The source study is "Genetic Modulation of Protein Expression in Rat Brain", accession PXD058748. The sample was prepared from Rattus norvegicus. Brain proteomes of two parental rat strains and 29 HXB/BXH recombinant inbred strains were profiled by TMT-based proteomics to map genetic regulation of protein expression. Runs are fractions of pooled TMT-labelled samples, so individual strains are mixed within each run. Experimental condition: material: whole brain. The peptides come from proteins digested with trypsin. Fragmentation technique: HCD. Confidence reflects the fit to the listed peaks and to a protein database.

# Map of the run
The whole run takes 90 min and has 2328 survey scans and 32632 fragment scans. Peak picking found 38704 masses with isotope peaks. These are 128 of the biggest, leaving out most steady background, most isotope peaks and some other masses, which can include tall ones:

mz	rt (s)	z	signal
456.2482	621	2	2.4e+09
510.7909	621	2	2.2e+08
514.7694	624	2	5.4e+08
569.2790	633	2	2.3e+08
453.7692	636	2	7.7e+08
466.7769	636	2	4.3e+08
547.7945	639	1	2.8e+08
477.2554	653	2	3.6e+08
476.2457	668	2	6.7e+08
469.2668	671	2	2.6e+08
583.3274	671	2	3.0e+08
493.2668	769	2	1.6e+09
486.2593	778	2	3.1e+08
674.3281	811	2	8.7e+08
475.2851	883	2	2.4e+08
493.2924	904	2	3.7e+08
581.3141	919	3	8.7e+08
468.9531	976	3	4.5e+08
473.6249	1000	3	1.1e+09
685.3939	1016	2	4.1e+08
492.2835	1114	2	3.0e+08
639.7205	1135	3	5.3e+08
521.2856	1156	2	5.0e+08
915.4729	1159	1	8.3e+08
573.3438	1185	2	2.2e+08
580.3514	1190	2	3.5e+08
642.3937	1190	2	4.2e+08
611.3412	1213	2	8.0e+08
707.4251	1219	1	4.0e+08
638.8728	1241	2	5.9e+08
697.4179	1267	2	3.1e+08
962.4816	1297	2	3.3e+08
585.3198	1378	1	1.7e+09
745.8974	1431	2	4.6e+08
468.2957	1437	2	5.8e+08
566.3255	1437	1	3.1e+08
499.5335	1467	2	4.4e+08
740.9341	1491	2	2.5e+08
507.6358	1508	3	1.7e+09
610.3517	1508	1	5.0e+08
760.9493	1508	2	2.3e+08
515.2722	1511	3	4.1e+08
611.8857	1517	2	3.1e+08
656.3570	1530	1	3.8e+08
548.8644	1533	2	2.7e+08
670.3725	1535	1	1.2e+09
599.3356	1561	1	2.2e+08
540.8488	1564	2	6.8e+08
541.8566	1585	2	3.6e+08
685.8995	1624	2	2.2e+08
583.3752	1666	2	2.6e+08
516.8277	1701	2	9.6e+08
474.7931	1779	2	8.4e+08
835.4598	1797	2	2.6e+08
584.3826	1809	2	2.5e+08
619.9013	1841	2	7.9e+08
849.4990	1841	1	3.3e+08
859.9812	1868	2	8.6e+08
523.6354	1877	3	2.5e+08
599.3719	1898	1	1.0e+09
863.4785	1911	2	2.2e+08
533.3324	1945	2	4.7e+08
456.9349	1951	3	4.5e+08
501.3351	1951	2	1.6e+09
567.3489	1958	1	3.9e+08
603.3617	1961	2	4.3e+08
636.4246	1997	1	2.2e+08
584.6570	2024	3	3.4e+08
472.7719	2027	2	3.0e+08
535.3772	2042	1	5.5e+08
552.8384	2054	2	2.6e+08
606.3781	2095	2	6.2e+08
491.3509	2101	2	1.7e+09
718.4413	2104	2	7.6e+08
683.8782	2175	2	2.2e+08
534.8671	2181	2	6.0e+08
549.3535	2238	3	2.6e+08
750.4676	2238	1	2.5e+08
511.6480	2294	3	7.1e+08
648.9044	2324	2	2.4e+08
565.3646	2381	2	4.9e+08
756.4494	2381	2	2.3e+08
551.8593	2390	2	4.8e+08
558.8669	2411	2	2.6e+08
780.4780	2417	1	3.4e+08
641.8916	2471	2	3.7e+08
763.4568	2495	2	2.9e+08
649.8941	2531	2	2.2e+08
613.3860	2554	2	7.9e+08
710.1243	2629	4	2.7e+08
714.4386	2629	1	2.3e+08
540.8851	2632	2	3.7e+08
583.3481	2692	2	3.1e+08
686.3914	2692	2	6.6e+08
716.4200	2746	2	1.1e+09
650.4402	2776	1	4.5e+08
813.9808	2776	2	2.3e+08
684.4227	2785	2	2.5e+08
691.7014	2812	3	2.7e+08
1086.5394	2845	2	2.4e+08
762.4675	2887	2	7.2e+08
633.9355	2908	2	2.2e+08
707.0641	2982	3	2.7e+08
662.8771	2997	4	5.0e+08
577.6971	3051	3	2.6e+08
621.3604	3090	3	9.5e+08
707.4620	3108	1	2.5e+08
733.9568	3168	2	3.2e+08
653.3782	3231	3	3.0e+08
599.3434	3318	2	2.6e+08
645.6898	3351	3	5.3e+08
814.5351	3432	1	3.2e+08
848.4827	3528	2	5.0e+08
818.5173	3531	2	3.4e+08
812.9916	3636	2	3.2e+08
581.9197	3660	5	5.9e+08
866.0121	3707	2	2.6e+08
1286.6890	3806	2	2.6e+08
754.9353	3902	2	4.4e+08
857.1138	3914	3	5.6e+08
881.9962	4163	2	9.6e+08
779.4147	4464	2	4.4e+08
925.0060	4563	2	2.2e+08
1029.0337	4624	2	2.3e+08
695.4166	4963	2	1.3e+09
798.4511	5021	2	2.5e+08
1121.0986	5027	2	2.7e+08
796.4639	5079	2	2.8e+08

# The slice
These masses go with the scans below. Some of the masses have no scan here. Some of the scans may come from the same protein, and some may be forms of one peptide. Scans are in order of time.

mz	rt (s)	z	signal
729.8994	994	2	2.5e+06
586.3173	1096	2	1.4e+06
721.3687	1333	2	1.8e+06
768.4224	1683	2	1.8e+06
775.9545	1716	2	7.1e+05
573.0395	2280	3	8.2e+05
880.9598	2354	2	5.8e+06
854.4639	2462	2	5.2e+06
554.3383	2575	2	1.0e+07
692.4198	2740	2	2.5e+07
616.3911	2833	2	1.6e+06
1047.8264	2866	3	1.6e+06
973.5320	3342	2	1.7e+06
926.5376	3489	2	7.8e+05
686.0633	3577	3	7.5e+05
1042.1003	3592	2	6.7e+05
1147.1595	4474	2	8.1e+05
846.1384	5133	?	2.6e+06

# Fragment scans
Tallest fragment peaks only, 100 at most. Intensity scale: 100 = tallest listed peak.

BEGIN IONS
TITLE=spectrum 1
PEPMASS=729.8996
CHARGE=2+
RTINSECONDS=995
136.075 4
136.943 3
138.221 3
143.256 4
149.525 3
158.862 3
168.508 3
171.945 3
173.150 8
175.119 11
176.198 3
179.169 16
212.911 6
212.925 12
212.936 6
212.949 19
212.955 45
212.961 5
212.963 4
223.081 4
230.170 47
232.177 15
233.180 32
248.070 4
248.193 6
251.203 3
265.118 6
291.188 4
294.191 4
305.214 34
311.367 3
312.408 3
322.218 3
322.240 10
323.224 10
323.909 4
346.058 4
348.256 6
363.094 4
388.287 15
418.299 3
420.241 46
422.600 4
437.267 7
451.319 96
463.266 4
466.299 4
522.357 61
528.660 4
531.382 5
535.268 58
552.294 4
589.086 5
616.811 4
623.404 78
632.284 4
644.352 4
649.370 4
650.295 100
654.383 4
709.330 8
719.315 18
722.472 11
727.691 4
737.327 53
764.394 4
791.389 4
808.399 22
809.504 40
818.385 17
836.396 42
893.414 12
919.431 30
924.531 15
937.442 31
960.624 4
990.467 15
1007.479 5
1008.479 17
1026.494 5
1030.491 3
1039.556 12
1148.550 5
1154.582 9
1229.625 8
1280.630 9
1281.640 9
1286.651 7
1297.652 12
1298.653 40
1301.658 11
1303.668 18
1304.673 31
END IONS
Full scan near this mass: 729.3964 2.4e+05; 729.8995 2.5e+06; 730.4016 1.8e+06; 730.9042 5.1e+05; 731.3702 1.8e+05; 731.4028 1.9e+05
Identified fragments: 451.319 is y1 | 522.357 is y2 | 623.404 is y3 | 722.472 is y4 | 809.504 is y5 | 924.531 is y6 | 1039.556 is y7 | 420.241 is b1 | 535.268 is b2 | 650.295 is b3 | 737.327 is b4 | 836.396 is b5 | 937.442 is b6 | 1008.479 is b7 | 632.284 is b3-18 | 719.315 is b4-18 | 818.385 is b5-18 | 919.431 is b6-18 | 990.467 is b7-18 | 709.330 is a4 | 808.399 is a5 | 305.214 is intact tag
ID: (+304.21)-DDDSVTAK(+304.21)
Estimated probability: 99%
Protein: ARF GTPase-activating protein GIT2 (Git2, Q66H91)

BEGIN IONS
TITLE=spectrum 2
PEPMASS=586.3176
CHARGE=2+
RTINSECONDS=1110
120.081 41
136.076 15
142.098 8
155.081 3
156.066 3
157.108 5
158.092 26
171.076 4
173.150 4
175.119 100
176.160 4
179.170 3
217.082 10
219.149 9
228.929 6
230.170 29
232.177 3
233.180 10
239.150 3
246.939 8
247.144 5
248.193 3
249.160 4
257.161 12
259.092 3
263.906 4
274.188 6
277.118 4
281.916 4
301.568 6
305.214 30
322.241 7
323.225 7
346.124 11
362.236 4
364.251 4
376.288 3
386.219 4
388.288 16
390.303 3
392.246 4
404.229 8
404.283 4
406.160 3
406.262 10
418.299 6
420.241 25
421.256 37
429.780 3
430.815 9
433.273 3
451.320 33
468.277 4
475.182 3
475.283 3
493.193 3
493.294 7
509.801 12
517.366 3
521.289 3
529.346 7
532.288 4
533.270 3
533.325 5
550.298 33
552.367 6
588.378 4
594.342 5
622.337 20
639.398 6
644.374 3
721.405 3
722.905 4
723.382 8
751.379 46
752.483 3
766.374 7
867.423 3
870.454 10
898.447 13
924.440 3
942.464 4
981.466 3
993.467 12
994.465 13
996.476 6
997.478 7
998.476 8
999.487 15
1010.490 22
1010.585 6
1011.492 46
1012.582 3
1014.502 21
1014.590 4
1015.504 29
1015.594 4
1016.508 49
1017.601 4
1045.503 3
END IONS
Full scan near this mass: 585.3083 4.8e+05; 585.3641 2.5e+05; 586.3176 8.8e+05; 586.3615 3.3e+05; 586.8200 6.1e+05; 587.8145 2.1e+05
Identified fragments: 175.119 is y1 | 274.188 is y2 | 421.256 is y3 | 550.298 is y4 | 766.374 is y6 | 406.262 is b1 | 493.294 is b2 | 622.337 is b3 | 751.379 is b4 | 898.447 is b5 | 157.108 is y1-18 | 158.092 is y1-17 | 257.161 is y2-17 | 404.229 is y3-17 | 532.288 is y4-18 | 533.270 is y4-17 | 475.283 is b2-18 | 594.342 is a3 | 723.382 is a4 | 870.454 is a5 | 346.124 is SEE internal | 406.160 is EEF internal | 493.193 is SEEF internal | 120.081 is F immonium | 305.214 is intact tag
ID: (+304.21)-TSEEFVR
Estimated probability: 99%
Protein: Lipopolysaccharide-responsive and beige-like anchor protein (Lrba, A0A0G2JYR4)

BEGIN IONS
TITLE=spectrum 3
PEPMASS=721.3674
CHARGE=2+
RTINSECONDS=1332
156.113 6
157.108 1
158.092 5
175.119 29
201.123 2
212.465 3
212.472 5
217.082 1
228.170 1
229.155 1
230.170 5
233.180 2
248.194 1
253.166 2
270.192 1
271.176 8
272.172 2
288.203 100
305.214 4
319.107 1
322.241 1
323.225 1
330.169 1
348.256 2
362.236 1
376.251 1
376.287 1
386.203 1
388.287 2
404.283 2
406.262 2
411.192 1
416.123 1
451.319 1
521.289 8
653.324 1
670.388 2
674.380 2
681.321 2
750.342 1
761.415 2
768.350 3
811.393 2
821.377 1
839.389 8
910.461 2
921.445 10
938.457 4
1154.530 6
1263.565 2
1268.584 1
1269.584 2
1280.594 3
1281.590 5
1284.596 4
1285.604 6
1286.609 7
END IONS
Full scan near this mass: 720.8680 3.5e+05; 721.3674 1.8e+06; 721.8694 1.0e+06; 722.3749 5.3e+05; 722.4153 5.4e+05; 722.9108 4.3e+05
Identified fragments: 175.119 is y1 | 288.203 is y2 | 674.380 is y6 | 761.415 is y7 | 921.445 is y8 | 406.262 is b1 | 521.289 is b2 | 681.321 is b3 | 768.350 is b4 | 839.389 is b5 | 938.457 is b6 | 1154.530 is b8 | 157.108 is y1-18 | 158.092 is y1-17 | 270.192 is y2-18 | 271.176 is y2-17 | 386.203 is y3-17 | 750.342 is b4-18 | 821.377 is b5-18 | 653.324 is a3 | 811.393 is a5 | 910.461 is a6 | 201.123 is VT internal | 217.082 is TD internal | 319.107 is C(+57.02)SA internal | 305.214 is intact tag
ID: (+304.21)-TDC(+57.02)SAVTDIR
Estimated probability: 99%
Protein: protein-tyrosine-phosphatase (Ptprj, A0A0G2JXZ9)

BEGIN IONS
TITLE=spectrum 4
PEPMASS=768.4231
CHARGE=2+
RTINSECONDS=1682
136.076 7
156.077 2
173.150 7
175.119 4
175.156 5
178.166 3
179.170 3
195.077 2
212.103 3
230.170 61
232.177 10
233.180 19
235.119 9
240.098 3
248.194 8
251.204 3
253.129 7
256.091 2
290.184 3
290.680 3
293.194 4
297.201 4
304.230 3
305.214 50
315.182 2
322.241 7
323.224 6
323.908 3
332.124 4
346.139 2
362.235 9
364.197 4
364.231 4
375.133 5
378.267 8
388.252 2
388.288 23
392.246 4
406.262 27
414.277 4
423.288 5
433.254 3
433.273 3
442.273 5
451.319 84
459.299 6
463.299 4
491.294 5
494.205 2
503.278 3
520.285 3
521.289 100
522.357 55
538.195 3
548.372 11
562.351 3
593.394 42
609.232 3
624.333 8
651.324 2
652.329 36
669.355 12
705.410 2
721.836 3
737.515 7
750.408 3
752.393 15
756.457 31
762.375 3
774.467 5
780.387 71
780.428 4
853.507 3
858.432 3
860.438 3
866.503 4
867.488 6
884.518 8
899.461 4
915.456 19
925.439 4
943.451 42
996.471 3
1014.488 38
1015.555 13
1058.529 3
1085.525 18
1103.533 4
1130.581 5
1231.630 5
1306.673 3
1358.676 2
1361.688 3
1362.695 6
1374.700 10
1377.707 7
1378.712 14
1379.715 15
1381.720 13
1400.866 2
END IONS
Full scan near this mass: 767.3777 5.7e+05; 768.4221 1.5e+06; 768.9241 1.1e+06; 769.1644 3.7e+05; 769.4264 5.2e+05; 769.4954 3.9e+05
Identified fragments: 451.319 is y1 | 522.357 is y2 | 593.394 is y3 | 756.457 is y4 | 884.518 is y5 | 1015.555 is y6 | 1130.581 is y7 | 406.262 is b1 | 521.289 is b2 | 652.329 is b3 | 780.387 is b4 | 943.451 is b5 | 1014.488 is b6 | 1085.525 is b7 | 867.488 is y5-17 | 503.278 is b2-18 | 762.375 is b4-18 | 925.439 is b5-18 | 996.471 is b6-18 | 378.267 is a1 | 624.333 is a3 | 752.393 is a4 | 915.456 is a5 | 375.133 is DMQ internal | 494.205 is MQYA internal | 538.195 is DMQY internal | 136.076 is Y immonium | 305.214 is intact tag
ID: (+304.21)-TDMQYAAK(+304.21)
Estimated probability: 99%
Protein: DnaJ homolog subfamily B member 14 (Dnajb14, A6HW09)

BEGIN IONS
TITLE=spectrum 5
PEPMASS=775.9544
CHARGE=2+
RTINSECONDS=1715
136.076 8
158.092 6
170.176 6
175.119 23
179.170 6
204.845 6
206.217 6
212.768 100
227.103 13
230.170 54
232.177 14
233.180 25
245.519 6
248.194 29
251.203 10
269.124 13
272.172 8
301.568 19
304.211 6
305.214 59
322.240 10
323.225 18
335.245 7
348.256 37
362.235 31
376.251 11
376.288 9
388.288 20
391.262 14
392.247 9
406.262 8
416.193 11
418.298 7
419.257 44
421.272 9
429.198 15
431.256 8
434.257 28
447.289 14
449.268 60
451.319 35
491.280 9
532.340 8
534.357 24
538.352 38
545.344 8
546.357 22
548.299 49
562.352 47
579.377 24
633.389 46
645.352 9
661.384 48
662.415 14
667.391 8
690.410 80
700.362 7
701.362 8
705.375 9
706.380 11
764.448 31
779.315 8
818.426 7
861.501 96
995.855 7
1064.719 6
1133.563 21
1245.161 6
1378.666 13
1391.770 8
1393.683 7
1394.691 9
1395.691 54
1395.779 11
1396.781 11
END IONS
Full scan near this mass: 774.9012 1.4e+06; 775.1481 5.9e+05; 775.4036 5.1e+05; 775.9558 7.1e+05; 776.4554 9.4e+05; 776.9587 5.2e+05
Identified fragments: 451.319 is y1 | 538.352 is y2 | 667.391 is y3 | 764.448 is y4 | 861.501 is y5 | 431.256 is y5^2 | 362.235 is b1 | 449.268 is b2 | 562.352 is b3 | 690.410 is b4 | 421.272 is a2 | 534.357 is a3 | 662.415 is a4 | 305.214 is intact tag
ID: (+304.21)-GSLQPPESK(+304.21)
Estimated probability: 99%
Protein: Amyloid beta precursor like protein 1 (Aplp1, A6J9X4)

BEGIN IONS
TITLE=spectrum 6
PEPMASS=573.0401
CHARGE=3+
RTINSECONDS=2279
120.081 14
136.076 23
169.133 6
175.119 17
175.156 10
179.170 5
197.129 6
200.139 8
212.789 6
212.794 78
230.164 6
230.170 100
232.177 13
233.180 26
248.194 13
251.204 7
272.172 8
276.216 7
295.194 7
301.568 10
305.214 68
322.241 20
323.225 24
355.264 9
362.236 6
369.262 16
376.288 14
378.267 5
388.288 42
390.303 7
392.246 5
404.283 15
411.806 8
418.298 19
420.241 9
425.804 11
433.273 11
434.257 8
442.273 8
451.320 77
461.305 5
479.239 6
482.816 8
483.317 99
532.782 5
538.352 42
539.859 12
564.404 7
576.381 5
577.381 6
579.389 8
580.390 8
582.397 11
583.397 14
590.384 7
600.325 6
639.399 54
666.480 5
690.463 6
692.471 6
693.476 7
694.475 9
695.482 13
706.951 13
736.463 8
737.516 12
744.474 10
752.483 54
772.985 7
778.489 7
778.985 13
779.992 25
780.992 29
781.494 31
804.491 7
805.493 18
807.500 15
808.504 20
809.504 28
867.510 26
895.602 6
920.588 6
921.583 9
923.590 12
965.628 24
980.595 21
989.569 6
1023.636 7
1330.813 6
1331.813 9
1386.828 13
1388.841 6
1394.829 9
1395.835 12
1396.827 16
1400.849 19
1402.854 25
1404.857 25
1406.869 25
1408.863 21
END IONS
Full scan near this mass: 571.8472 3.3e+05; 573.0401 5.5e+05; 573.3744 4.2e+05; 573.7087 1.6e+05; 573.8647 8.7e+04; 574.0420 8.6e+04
Identified fragments: 451.320 is y1 | 538.352 is y2 | 639.399 is y3 | 752.483 is y4 | 867.510 is y5 | 434.257 is y5^2 | 980.595 is y6 | 737.516 is b1 | 369.262 is b1^2 | 425.804 is b2^2 | 965.628 is b3 | 483.317 is b3^2 | 539.859 is b4^2 | 590.384 is b5^2 | 305.214 is intact tag
ID: (+304.21)-K(+304.21)IDITSK(+304.21)
Estimated probability: 99%
Protein: Endophilin-A3 (Sh3gl3, O35180)

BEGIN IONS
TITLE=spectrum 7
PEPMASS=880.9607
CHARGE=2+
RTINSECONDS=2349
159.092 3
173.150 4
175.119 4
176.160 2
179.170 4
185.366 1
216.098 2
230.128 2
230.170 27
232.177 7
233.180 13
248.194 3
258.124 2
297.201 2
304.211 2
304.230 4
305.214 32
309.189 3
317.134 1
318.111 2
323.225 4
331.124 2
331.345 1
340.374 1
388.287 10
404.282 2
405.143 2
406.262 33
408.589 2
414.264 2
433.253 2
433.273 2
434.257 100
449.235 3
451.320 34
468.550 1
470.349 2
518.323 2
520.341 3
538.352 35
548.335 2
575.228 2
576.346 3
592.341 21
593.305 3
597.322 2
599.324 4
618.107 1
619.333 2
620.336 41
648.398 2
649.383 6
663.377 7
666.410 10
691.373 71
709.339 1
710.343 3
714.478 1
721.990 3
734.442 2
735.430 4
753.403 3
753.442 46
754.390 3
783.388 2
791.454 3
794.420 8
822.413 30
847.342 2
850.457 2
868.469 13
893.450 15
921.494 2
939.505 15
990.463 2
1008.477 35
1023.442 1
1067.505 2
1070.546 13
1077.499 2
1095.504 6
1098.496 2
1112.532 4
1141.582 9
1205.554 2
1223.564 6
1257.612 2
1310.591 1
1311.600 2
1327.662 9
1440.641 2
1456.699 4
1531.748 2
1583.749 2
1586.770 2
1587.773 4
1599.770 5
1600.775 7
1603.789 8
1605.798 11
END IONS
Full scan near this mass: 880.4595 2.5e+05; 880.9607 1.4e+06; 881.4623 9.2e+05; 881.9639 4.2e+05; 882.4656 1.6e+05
Identified fragments: 451.320 is y1 | 538.352 is y2 | 666.410 is y3 | 753.442 is y4 | 868.469 is y5 | 939.505 is y6 | 1070.546 is y7 | 1141.582 is y8 | 1327.662 is y9 | 434.257 is b1 | 620.336 is b2 | 691.373 is b3 | 822.413 is b4 | 893.450 is b5 | 1008.477 is b6 | 1095.504 is b7 | 1223.564 is b8 | 1310.591 is b9 | 520.341 is y2-18 | 648.398 is y3-18 | 649.383 is y3-17 | 735.430 is y4-18 | 850.457 is y5-18 | 921.494 is y6-18 | 990.463 is b6-18 | 1077.499 is b7-18 | 1205.554 is b8-18 | 406.262 is a1 | 592.341 is a2 | 663.377 is a3 | 794.420 is a4 | 216.098 is SQ internal | 230.128 is WA-28 internal | 258.124 is WA internal | 318.111 is MAD internal | 331.124 is DSQ internal | 405.143 is MADS internal | 159.092 is W immonium | 305.214 is intact tag | 1311.600 is b9 13C
ID: (+304.21)-EWAMADSQSK(+304.21)
Estimated probability: 99%
Protein: Amyloid beta precursor like protein 1 (Aplp1, A6J9X4)

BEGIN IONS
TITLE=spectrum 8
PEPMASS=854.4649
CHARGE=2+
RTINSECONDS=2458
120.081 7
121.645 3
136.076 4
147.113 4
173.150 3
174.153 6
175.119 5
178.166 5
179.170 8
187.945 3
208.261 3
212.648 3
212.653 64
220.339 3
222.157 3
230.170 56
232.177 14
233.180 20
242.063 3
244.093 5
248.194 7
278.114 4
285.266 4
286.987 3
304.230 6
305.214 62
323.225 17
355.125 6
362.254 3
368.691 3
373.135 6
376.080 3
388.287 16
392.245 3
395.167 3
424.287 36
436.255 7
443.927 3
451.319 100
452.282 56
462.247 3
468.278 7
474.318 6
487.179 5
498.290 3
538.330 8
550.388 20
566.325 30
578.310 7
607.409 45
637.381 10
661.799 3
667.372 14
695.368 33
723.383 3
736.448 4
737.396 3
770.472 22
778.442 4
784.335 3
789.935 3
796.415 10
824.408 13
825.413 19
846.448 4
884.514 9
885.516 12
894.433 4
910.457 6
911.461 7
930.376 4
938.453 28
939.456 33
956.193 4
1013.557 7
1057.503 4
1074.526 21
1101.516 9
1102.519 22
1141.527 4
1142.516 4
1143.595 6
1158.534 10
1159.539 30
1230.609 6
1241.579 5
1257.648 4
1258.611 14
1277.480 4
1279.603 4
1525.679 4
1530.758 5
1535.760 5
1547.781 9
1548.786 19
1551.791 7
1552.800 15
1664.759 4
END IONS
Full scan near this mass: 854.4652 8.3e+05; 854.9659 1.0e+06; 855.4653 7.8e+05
Identified fragments: 451.319 is y1 | 550.388 is y2 | 607.409 is y3 | 770.472 is y4 | 884.514 is y5 | 1013.557 is y6 | 452.282 is b1 | 566.325 is b2 | 695.368 is b3 | 824.408 is b4 | 938.453 is b5 | 1101.516 is b6 | 1158.534 is b7 | 424.287 is a1 | 538.330 is a2 | 667.372 is a3 | 796.415 is a4 | 910.457 is a5 | 355.125 is NEE-18 internal | 373.135 is NEE internal | 487.179 is NEEN internal | 120.081 is F immonium | 136.076 is Y immonium | 305.214 is intact tag
ID: (+304.21)-FNEENYGVK(+304.21)
Estimated probability: 99%
Protein: Ataxin 2-like (Atxn2l, A0A0G2JYE0)

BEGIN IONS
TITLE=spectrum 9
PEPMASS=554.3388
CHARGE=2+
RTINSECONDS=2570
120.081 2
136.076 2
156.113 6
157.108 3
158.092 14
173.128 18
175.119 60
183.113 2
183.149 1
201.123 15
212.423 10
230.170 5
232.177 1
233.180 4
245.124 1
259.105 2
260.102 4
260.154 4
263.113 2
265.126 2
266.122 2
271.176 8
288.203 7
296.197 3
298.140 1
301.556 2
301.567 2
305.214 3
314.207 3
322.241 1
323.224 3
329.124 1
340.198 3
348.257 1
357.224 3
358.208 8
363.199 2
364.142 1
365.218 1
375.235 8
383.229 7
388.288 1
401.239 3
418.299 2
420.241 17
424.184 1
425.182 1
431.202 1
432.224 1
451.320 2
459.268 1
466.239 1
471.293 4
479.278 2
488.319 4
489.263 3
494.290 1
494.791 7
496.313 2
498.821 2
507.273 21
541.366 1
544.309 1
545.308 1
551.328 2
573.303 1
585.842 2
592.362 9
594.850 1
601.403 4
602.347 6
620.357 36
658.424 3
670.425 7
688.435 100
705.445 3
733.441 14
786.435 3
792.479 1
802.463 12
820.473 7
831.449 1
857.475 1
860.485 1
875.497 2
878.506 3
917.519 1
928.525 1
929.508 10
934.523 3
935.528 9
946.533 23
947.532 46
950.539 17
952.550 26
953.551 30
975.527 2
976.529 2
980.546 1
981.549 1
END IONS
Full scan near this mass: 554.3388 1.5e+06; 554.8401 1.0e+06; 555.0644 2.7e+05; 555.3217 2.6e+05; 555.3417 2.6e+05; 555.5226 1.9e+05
Identified fragments: 175.119 is y1 | 288.203 is y2 | 375.235 is y3 | 488.319 is y4 | 601.403 is y5 | 688.435 is y6 | 420.241 is b1 | 507.273 is b2 | 620.357 is b3 | 733.441 is b4 | 820.473 is b5 | 157.108 is y1-18 | 158.092 is y1-17 | 271.176 is y2-17 | 357.224 is y3-18 | 358.208 is y3-17 | 471.293 is y4-17 | 670.425 is y6-18 | 489.263 is b2-18 | 602.347 is b3-18 | 802.463 is b5-18 | 479.278 is a2 | 592.362 is a3 | 705.445 is a4 | 792.479 is a5 | 173.128 is SL-28 internal | 183.113 is SL-18 internal | 201.123 is SL internal | 296.197 is SLI-18 internal | 314.207 is SLI internal | 401.239 is SLIS internal | 305.214 is intact tag
ID: (+304.21)-DSLISIR
Estimated probability: 98%
Protein: Metabotropic glutamate receptor 1 (Grm1, P23385)

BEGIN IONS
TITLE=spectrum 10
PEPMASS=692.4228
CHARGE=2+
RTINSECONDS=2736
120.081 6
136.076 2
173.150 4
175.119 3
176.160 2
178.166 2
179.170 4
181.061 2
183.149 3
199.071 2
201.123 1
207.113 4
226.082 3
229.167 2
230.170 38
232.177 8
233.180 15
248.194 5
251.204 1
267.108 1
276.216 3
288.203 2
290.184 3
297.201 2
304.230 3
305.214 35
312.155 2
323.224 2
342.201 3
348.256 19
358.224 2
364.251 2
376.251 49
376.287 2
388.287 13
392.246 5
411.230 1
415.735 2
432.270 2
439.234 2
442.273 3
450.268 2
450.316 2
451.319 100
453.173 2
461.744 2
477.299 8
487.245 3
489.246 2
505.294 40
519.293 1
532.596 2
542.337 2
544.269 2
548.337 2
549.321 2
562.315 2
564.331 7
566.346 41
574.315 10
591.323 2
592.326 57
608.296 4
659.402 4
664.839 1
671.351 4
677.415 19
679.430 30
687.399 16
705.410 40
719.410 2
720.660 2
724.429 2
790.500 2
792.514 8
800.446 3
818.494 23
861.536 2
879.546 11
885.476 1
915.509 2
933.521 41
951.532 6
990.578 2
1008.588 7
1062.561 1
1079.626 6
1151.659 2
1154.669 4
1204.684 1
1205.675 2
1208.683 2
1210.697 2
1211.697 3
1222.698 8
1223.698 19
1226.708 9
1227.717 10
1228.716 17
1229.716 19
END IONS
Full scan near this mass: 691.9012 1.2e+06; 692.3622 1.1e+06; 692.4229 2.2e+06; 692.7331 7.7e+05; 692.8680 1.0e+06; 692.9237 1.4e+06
Identified fragments: 451.319 is y1 | 566.346 is y2 | 679.430 is y3 | 792.514 is y4 | 879.546 is y5 | 1008.588 is y6 | 376.251 is b1 | 505.294 is b2 | 592.326 is b3 | 705.410 is b4 | 818.494 is b5 | 933.521 is b6 | 548.337 is y2-18 | 549.321 is y2-17 | 861.536 is y5-18 | 990.578 is y6-18 | 574.315 is b3-18 | 687.399 is b4-18 | 915.509 is b6-18 | 348.256 is a1 | 477.299 is a2 | 564.331 is a3 | 677.415 is a4 | 790.500 is a5 | 201.123 is SI internal | 342.201 is ILD internal | 305.214 is intact tag
ID: (+304.21)-AESILDK(+304.21)
Estimated probability: 99%
Protein: Ataxin 2-like (Atxn2l, A0A0G2JYE0)

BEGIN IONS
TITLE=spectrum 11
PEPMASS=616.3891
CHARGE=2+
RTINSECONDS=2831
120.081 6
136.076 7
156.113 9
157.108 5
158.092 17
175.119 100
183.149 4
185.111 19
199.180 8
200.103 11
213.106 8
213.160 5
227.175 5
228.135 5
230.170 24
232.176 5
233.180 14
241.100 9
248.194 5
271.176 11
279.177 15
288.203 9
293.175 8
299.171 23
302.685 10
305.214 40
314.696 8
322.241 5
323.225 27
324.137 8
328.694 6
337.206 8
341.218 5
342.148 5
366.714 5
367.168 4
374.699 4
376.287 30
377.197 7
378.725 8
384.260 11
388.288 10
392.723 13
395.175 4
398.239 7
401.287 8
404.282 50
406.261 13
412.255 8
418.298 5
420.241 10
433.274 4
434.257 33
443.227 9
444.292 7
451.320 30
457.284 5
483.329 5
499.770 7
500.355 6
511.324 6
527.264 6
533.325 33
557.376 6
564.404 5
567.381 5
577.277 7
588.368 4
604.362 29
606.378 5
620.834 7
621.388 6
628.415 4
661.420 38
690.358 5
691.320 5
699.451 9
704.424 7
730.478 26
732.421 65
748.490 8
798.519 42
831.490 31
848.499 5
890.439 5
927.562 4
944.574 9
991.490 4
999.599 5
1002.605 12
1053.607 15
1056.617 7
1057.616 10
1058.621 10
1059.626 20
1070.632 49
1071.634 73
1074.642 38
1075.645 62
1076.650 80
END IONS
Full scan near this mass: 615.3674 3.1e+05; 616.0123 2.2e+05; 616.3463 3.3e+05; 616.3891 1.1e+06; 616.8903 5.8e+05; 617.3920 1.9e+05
Identified fragments: 175.119 is y1 | 288.203 is y2 | 401.287 is y3 | 500.355 is y4 | 628.415 is y5 | 699.451 is y6 | 798.519 is y7 | 434.257 is b1 | 533.325 is b2 | 604.362 is b3 | 732.421 is b4 | 831.490 is b5 | 944.574 is b6 | 157.108 is y1-18 | 158.092 is y1-17 | 271.176 is y2-17 | 384.260 is y3-17 | 483.329 is y4-17 | 406.261 is a1 | 704.424 is a4 | 299.171 is VAQ internal | 341.218 is QVL internal | 398.239 is VAQV internal | 412.255 is AQVL internal | 305.214 is intact tag
ID: (+304.21)-EVAQVLIR
Estimated probability: 99%
Protein: E3 ubiquitin-protein ligase MIB2 (Mib2, Q68LP1)

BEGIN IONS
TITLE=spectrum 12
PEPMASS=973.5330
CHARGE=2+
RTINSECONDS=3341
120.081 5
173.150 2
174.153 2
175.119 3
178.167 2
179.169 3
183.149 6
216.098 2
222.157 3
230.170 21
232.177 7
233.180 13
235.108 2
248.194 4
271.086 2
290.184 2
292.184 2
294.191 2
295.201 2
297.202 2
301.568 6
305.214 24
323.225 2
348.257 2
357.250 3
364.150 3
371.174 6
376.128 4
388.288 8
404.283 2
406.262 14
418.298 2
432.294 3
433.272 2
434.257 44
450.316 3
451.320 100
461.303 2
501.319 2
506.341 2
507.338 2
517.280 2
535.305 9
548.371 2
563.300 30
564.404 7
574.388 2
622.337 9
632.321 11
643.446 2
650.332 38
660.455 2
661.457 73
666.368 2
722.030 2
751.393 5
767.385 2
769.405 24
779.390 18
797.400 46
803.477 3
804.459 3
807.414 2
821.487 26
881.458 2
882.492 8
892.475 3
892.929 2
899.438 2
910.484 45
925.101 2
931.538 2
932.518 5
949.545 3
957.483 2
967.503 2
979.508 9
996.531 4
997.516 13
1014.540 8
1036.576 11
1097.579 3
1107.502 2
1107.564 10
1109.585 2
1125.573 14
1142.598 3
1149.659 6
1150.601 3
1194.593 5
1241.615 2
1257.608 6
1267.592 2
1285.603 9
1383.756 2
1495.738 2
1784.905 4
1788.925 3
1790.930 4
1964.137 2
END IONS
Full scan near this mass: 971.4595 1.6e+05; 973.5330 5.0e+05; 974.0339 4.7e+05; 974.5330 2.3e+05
Identified fragments: 451.320 is y1 | 564.404 is y2 | 661.457 is y3 | 821.487 is y4 | 949.545 is y5 | 1036.576 is y6 | 1149.659 is y7 | 1383.756 is y9 | 434.257 is b1 | 563.300 is b2 | 650.332 is b3 | 797.400 is b4 | 910.484 is b5 | 997.516 is b6 | 1125.573 is b7 | 1285.603 is b8 | 1495.738 is b10 | 643.446 is y3-18 | 803.477 is y4-18 | 804.459 is y4-17 | 932.518 is y5-17 | 632.321 is b3-18 | 779.390 is b4-18 | 892.475 is b5-18 | 979.508 is b6-18 | 1107.564 is b7-18 | 1267.592 is b8-18 | 406.262 is a1 | 535.305 is a2 | 622.337 is a3 | 769.405 is a4 | 882.492 is a5 | 1097.579 is a7 | 1257.608 is a8 | 216.098 is SQ internal | 235.108 is SF internal | 364.150 is ESF internal | 371.174 is C(+57.02)PI internal | 376.128 is SQC(+57.02) internal | 120.081 is F immonium | 305.214 is intact tag
ID: (+304.21)-EESFLSQC(+57.02)PIK(+304.21)
Estimated probability: 99%
Protein: Ectonucleotide pyrophosphatase/phosphodiesterase family member 1 (Enpp1, Q924C3)

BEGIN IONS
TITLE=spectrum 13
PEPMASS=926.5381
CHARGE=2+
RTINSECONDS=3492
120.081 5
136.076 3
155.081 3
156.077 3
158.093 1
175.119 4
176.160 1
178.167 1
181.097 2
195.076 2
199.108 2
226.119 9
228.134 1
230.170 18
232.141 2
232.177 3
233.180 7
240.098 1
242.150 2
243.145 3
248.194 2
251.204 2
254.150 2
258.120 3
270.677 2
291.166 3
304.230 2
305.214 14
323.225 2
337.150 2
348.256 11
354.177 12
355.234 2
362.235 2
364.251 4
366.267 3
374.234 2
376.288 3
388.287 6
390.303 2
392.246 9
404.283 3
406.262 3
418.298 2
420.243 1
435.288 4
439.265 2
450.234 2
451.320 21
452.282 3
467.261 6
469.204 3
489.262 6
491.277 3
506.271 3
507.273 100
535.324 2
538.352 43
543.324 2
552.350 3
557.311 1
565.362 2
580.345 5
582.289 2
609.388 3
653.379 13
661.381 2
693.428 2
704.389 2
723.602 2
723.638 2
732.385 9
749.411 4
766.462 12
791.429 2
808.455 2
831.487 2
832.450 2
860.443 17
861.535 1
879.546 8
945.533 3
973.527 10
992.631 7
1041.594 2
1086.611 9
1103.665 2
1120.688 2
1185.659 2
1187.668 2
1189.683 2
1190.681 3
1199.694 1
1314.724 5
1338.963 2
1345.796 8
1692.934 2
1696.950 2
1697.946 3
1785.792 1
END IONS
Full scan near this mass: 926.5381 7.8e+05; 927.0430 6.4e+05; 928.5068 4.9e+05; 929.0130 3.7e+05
Identified fragments: 451.320 is y1 | 538.352 is y2 | 653.379 is y3 | 766.462 is y4 | 879.546 is y5 | 992.631 is y6 | 1120.688 is y7 | 1345.796 is y9 | 392.246 is b1 | 507.273 is b2 | 732.385 is b4 | 860.443 is b5 | 973.527 is b6 | 1086.611 is b7 | 1199.694 is b8 | 1314.724 is b9 | 861.535 is y5-18 | 1103.665 is y7-17 | 489.262 is b2-18 | 364.251 is a1 | 704.389 is a4 | 832.450 is a5 | 945.533 is a6 | 226.119 is PQ internal | 242.150 is QL internal | 354.177 is PQQ internal | 355.234 is QLL internal | 467.261 is PQQL internal | 469.204 is DPQQ internal | 580.345 is PQQLL internal | 693.428 is PQQLLL internal | 305.214 is intact tag
ID: (+304.21)-SDPQQLLLDSK(+304.21)
Estimated probability: 99%
Protein: Unconventional myosin-Vb (Myo5b, P70569)

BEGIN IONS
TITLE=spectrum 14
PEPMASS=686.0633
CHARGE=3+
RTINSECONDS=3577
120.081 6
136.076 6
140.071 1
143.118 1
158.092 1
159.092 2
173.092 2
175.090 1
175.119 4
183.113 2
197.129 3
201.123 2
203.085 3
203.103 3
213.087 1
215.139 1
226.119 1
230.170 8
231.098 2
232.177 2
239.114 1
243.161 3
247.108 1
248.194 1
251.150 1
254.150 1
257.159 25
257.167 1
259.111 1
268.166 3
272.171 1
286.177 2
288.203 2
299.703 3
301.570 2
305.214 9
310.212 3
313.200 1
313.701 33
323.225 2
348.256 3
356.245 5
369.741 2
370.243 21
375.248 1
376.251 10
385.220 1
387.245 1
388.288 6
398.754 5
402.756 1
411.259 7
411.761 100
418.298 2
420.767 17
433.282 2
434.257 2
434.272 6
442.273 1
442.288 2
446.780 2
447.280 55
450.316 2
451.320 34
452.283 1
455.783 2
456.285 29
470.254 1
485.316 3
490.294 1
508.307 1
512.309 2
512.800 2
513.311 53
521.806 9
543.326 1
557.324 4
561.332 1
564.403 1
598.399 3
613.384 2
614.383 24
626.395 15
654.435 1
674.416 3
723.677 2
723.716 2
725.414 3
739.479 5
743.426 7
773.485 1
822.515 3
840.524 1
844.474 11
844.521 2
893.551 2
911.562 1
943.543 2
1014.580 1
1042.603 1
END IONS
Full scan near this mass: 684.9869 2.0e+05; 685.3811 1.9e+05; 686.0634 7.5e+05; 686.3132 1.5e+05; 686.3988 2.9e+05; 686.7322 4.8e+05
Identified fragments: 451.320 is y1 | 614.383 is y2 | 743.426 is y3 | 844.474 is y4 | 943.543 is y5 | 1014.580 is y6 | 376.251 is b1 | 513.311 is b2 | 257.159 is b2^2 | 626.395 is b3 | 313.701 is b3^2 | 739.479 is b4 | 370.243 is b4^2 | 840.524 is b5 | 420.767 is b5^2 | 911.562 is b6 | 456.285 is b6^2 | 1042.603 is b7 | 521.806 is b7^2 | 557.324 is b8^2 | 725.414 is y3-18 | 822.515 is b5-18 | 411.761 is b5-18^2 | 893.551 is b6-18 | 447.280 is b6-18^2 | 512.800 is b7-18^2 | 348.256 is a1 | 485.316 is a2 | 598.399 is a3 | 173.092 is TA internal | 175.090 is AM-28 internal | 183.113 is VT-18 internal | 197.129 is LT-18 internal | 201.123 is VT internal | 203.085 is AM internal | 203.103 is TE-28 internal | 213.087 is TE-18 internal | 215.139 is LT internal | 231.098 is TE internal | 251.150 is HI internal | 268.166 is LTA-18 internal | 286.177 is LTA internal | 136.076 is Y immonium | 305.214 is intact tag
ID: (+304.21)-AHILTAMAVTEYK(+304.21)
Estimated probability: 99%
Protein: SKI3 subunit of superkiller complex (Skic3, D3ZL50)

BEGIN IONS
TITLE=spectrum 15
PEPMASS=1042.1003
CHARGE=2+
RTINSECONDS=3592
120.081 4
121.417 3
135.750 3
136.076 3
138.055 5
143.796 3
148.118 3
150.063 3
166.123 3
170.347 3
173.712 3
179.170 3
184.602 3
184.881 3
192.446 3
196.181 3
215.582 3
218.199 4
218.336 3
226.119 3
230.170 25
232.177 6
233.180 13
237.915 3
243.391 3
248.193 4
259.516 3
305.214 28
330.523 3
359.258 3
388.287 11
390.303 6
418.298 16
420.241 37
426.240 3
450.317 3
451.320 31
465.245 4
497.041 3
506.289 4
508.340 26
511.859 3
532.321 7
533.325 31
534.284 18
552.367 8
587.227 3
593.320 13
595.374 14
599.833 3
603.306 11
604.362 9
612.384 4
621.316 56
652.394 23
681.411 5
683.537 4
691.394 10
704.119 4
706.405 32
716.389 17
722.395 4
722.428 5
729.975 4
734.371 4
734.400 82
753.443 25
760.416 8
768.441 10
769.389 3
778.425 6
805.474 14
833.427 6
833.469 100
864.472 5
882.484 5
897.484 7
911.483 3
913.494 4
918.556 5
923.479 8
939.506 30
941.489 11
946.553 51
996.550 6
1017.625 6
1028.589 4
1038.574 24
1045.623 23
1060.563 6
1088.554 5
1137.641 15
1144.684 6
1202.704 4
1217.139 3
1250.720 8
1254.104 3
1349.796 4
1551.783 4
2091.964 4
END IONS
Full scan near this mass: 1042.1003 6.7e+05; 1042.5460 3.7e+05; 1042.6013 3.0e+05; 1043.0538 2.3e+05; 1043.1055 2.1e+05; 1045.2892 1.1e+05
Identified fragments: 451.320 is y1 | 508.340 is y2 | 595.374 is y3 | 652.394 is y4 | 753.443 is y5 | 882.484 is y6 | 939.506 is y7 | 1038.574 is y8 | 1137.641 is y9 | 1250.720 is y10 | 1349.796 is y11 | 420.241 is b1 | 534.284 is b2 | 621.316 is b3 | 734.400 is b4 | 833.469 is b5 | 946.553 is b6 | 1045.623 is b7 | 1144.684 is b8 | 864.472 is y6-18 | 603.306 is b3-18 | 716.389 is b4-18 | 1028.589 is b7-17 | 506.289 is a2 | 593.320 is a3 | 706.405 is a4 | 805.474 is a5 | 918.556 is a6 | 1017.625 is a7 | 305.214 is intact tag
ID: (+304.21)-DNSIVIVVGETGSGK(+304.21)
Estimated probability: 99%
Protein: RNA helicase (Dhx38, D4A321)

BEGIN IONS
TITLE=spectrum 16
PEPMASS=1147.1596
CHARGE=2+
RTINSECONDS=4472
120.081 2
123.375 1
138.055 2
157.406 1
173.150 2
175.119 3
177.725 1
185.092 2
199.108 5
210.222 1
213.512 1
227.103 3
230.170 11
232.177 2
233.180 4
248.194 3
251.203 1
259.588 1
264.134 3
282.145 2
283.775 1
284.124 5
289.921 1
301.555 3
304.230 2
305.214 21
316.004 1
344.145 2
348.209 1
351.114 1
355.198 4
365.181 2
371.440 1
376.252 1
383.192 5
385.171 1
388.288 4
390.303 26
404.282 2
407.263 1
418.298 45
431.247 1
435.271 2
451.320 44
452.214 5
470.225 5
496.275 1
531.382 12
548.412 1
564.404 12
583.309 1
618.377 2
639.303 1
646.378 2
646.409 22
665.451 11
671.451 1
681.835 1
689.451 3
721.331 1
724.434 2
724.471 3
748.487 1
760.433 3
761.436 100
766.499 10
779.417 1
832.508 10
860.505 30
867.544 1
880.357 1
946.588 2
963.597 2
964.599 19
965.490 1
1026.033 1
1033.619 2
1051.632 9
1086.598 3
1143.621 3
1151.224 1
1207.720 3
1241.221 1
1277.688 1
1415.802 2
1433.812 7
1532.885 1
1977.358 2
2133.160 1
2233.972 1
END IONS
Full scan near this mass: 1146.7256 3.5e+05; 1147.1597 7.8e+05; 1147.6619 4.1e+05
Identified fragments: 451.320 is y1 | 564.404 is y2 | 665.451 is y3 | 766.499 is y4 | 867.544 is y5 | 964.599 is y6 | 1051.632 is y7 | 1207.720 is y9 | 1433.812 is y11 | 1532.885 is y12 | 418.298 is b1 | 531.382 is b2 | 646.409 is b3 | 761.436 is b4 | 860.505 is b5 | 1086.598 is b7 | 1143.621 is b8 | 748.487 is y4-18 | 946.588 is y6-18 | 1033.619 is y7-18 | 1415.802 is y11-18 | 390.303 is a1 | 832.508 is a5 | 185.092 is SP internal | 199.108 is PT internal | 227.103 is PE internal | 284.124 is PEG internal | 344.145 is LDD internal | 383.192 is VPEG internal | 470.225 is PEGVS internal | 305.214 is intact tag
ID: (+304.21)-ILDDVPEGVSPTTTLK(+304.21)
Estimated probability: 99%
Protein: Protein RRP5 homolog (Pdcd11, D3ZNI3)

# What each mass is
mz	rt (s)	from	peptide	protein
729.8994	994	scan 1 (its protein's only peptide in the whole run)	(+304.21)-DDDSVTAK(+304.21)	Git2 (rests on one peptide)
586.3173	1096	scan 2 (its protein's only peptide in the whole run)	(+304.21)-TSEEFVR	Lrba (rests on one peptide)
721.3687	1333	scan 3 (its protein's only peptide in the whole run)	(+304.21)-TDC(+57.02)SAVTDIR	Ptprj (rests on one peptide)
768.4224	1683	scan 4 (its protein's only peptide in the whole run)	(+304.21)-TDMQYAAK(+304.21)	Dnajb14 (rests on one peptide)
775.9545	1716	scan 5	(+304.21)-GSLQPPESK(+304.21)	Aplp1
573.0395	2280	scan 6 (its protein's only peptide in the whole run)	(+304.21)-K(+304.21)IDITSK(+304.21)	Sh3gl3 (rests on one peptide)
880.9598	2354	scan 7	(+304.21)-EWAMADSQSK(+304.21)	Aplp1
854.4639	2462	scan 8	(+304.21)-FNEENYGVK(+304.21)	Atxn2l
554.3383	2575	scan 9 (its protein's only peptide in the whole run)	(+304.21)-DSLISIR	Grm1 (rests on one peptide)
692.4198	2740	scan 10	(+304.21)-AESILDK(+304.21)	Atxn2l
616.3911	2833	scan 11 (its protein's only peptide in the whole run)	(+304.21)-EVAQVLIR	Mib2 (rests on one peptide)
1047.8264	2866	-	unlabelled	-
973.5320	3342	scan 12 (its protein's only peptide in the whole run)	(+304.21)-EESFLSQC(+57.02)PIK(+304.21)	Enpp1 (rests on one peptide)
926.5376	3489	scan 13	(+304.21)-SDPQQLLLDSK(+304.21)	Myo5b
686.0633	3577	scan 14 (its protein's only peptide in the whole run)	(+304.21)-AHILTAMAVTEYK(+304.21)	Skic3 (rests on one peptide)
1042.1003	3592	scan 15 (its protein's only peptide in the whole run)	(+304.21)-DNSIVIVVGETGSGK(+304.21)	Dhx38 (rests on one peptide)
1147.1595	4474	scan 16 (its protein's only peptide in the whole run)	(+304.21)-ILDDVPEGVSPTTTLK(+304.21)	Pdcd11 (rests on one peptide)
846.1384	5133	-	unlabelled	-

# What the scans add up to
- Scans 5 and 7: 2 peptides of Amyloid beta precursor like protein 1 (Aplp1, A6J9X4). These scans cover residues 335-344 and 512-520 of its 654 residues.
- Scans 8 and 10: 2 peptides of Ataxin 2-like (Atxn2l, A0A0G2JYE0). These scans cover residues 257-265 and 597-603 of its 1096 residues.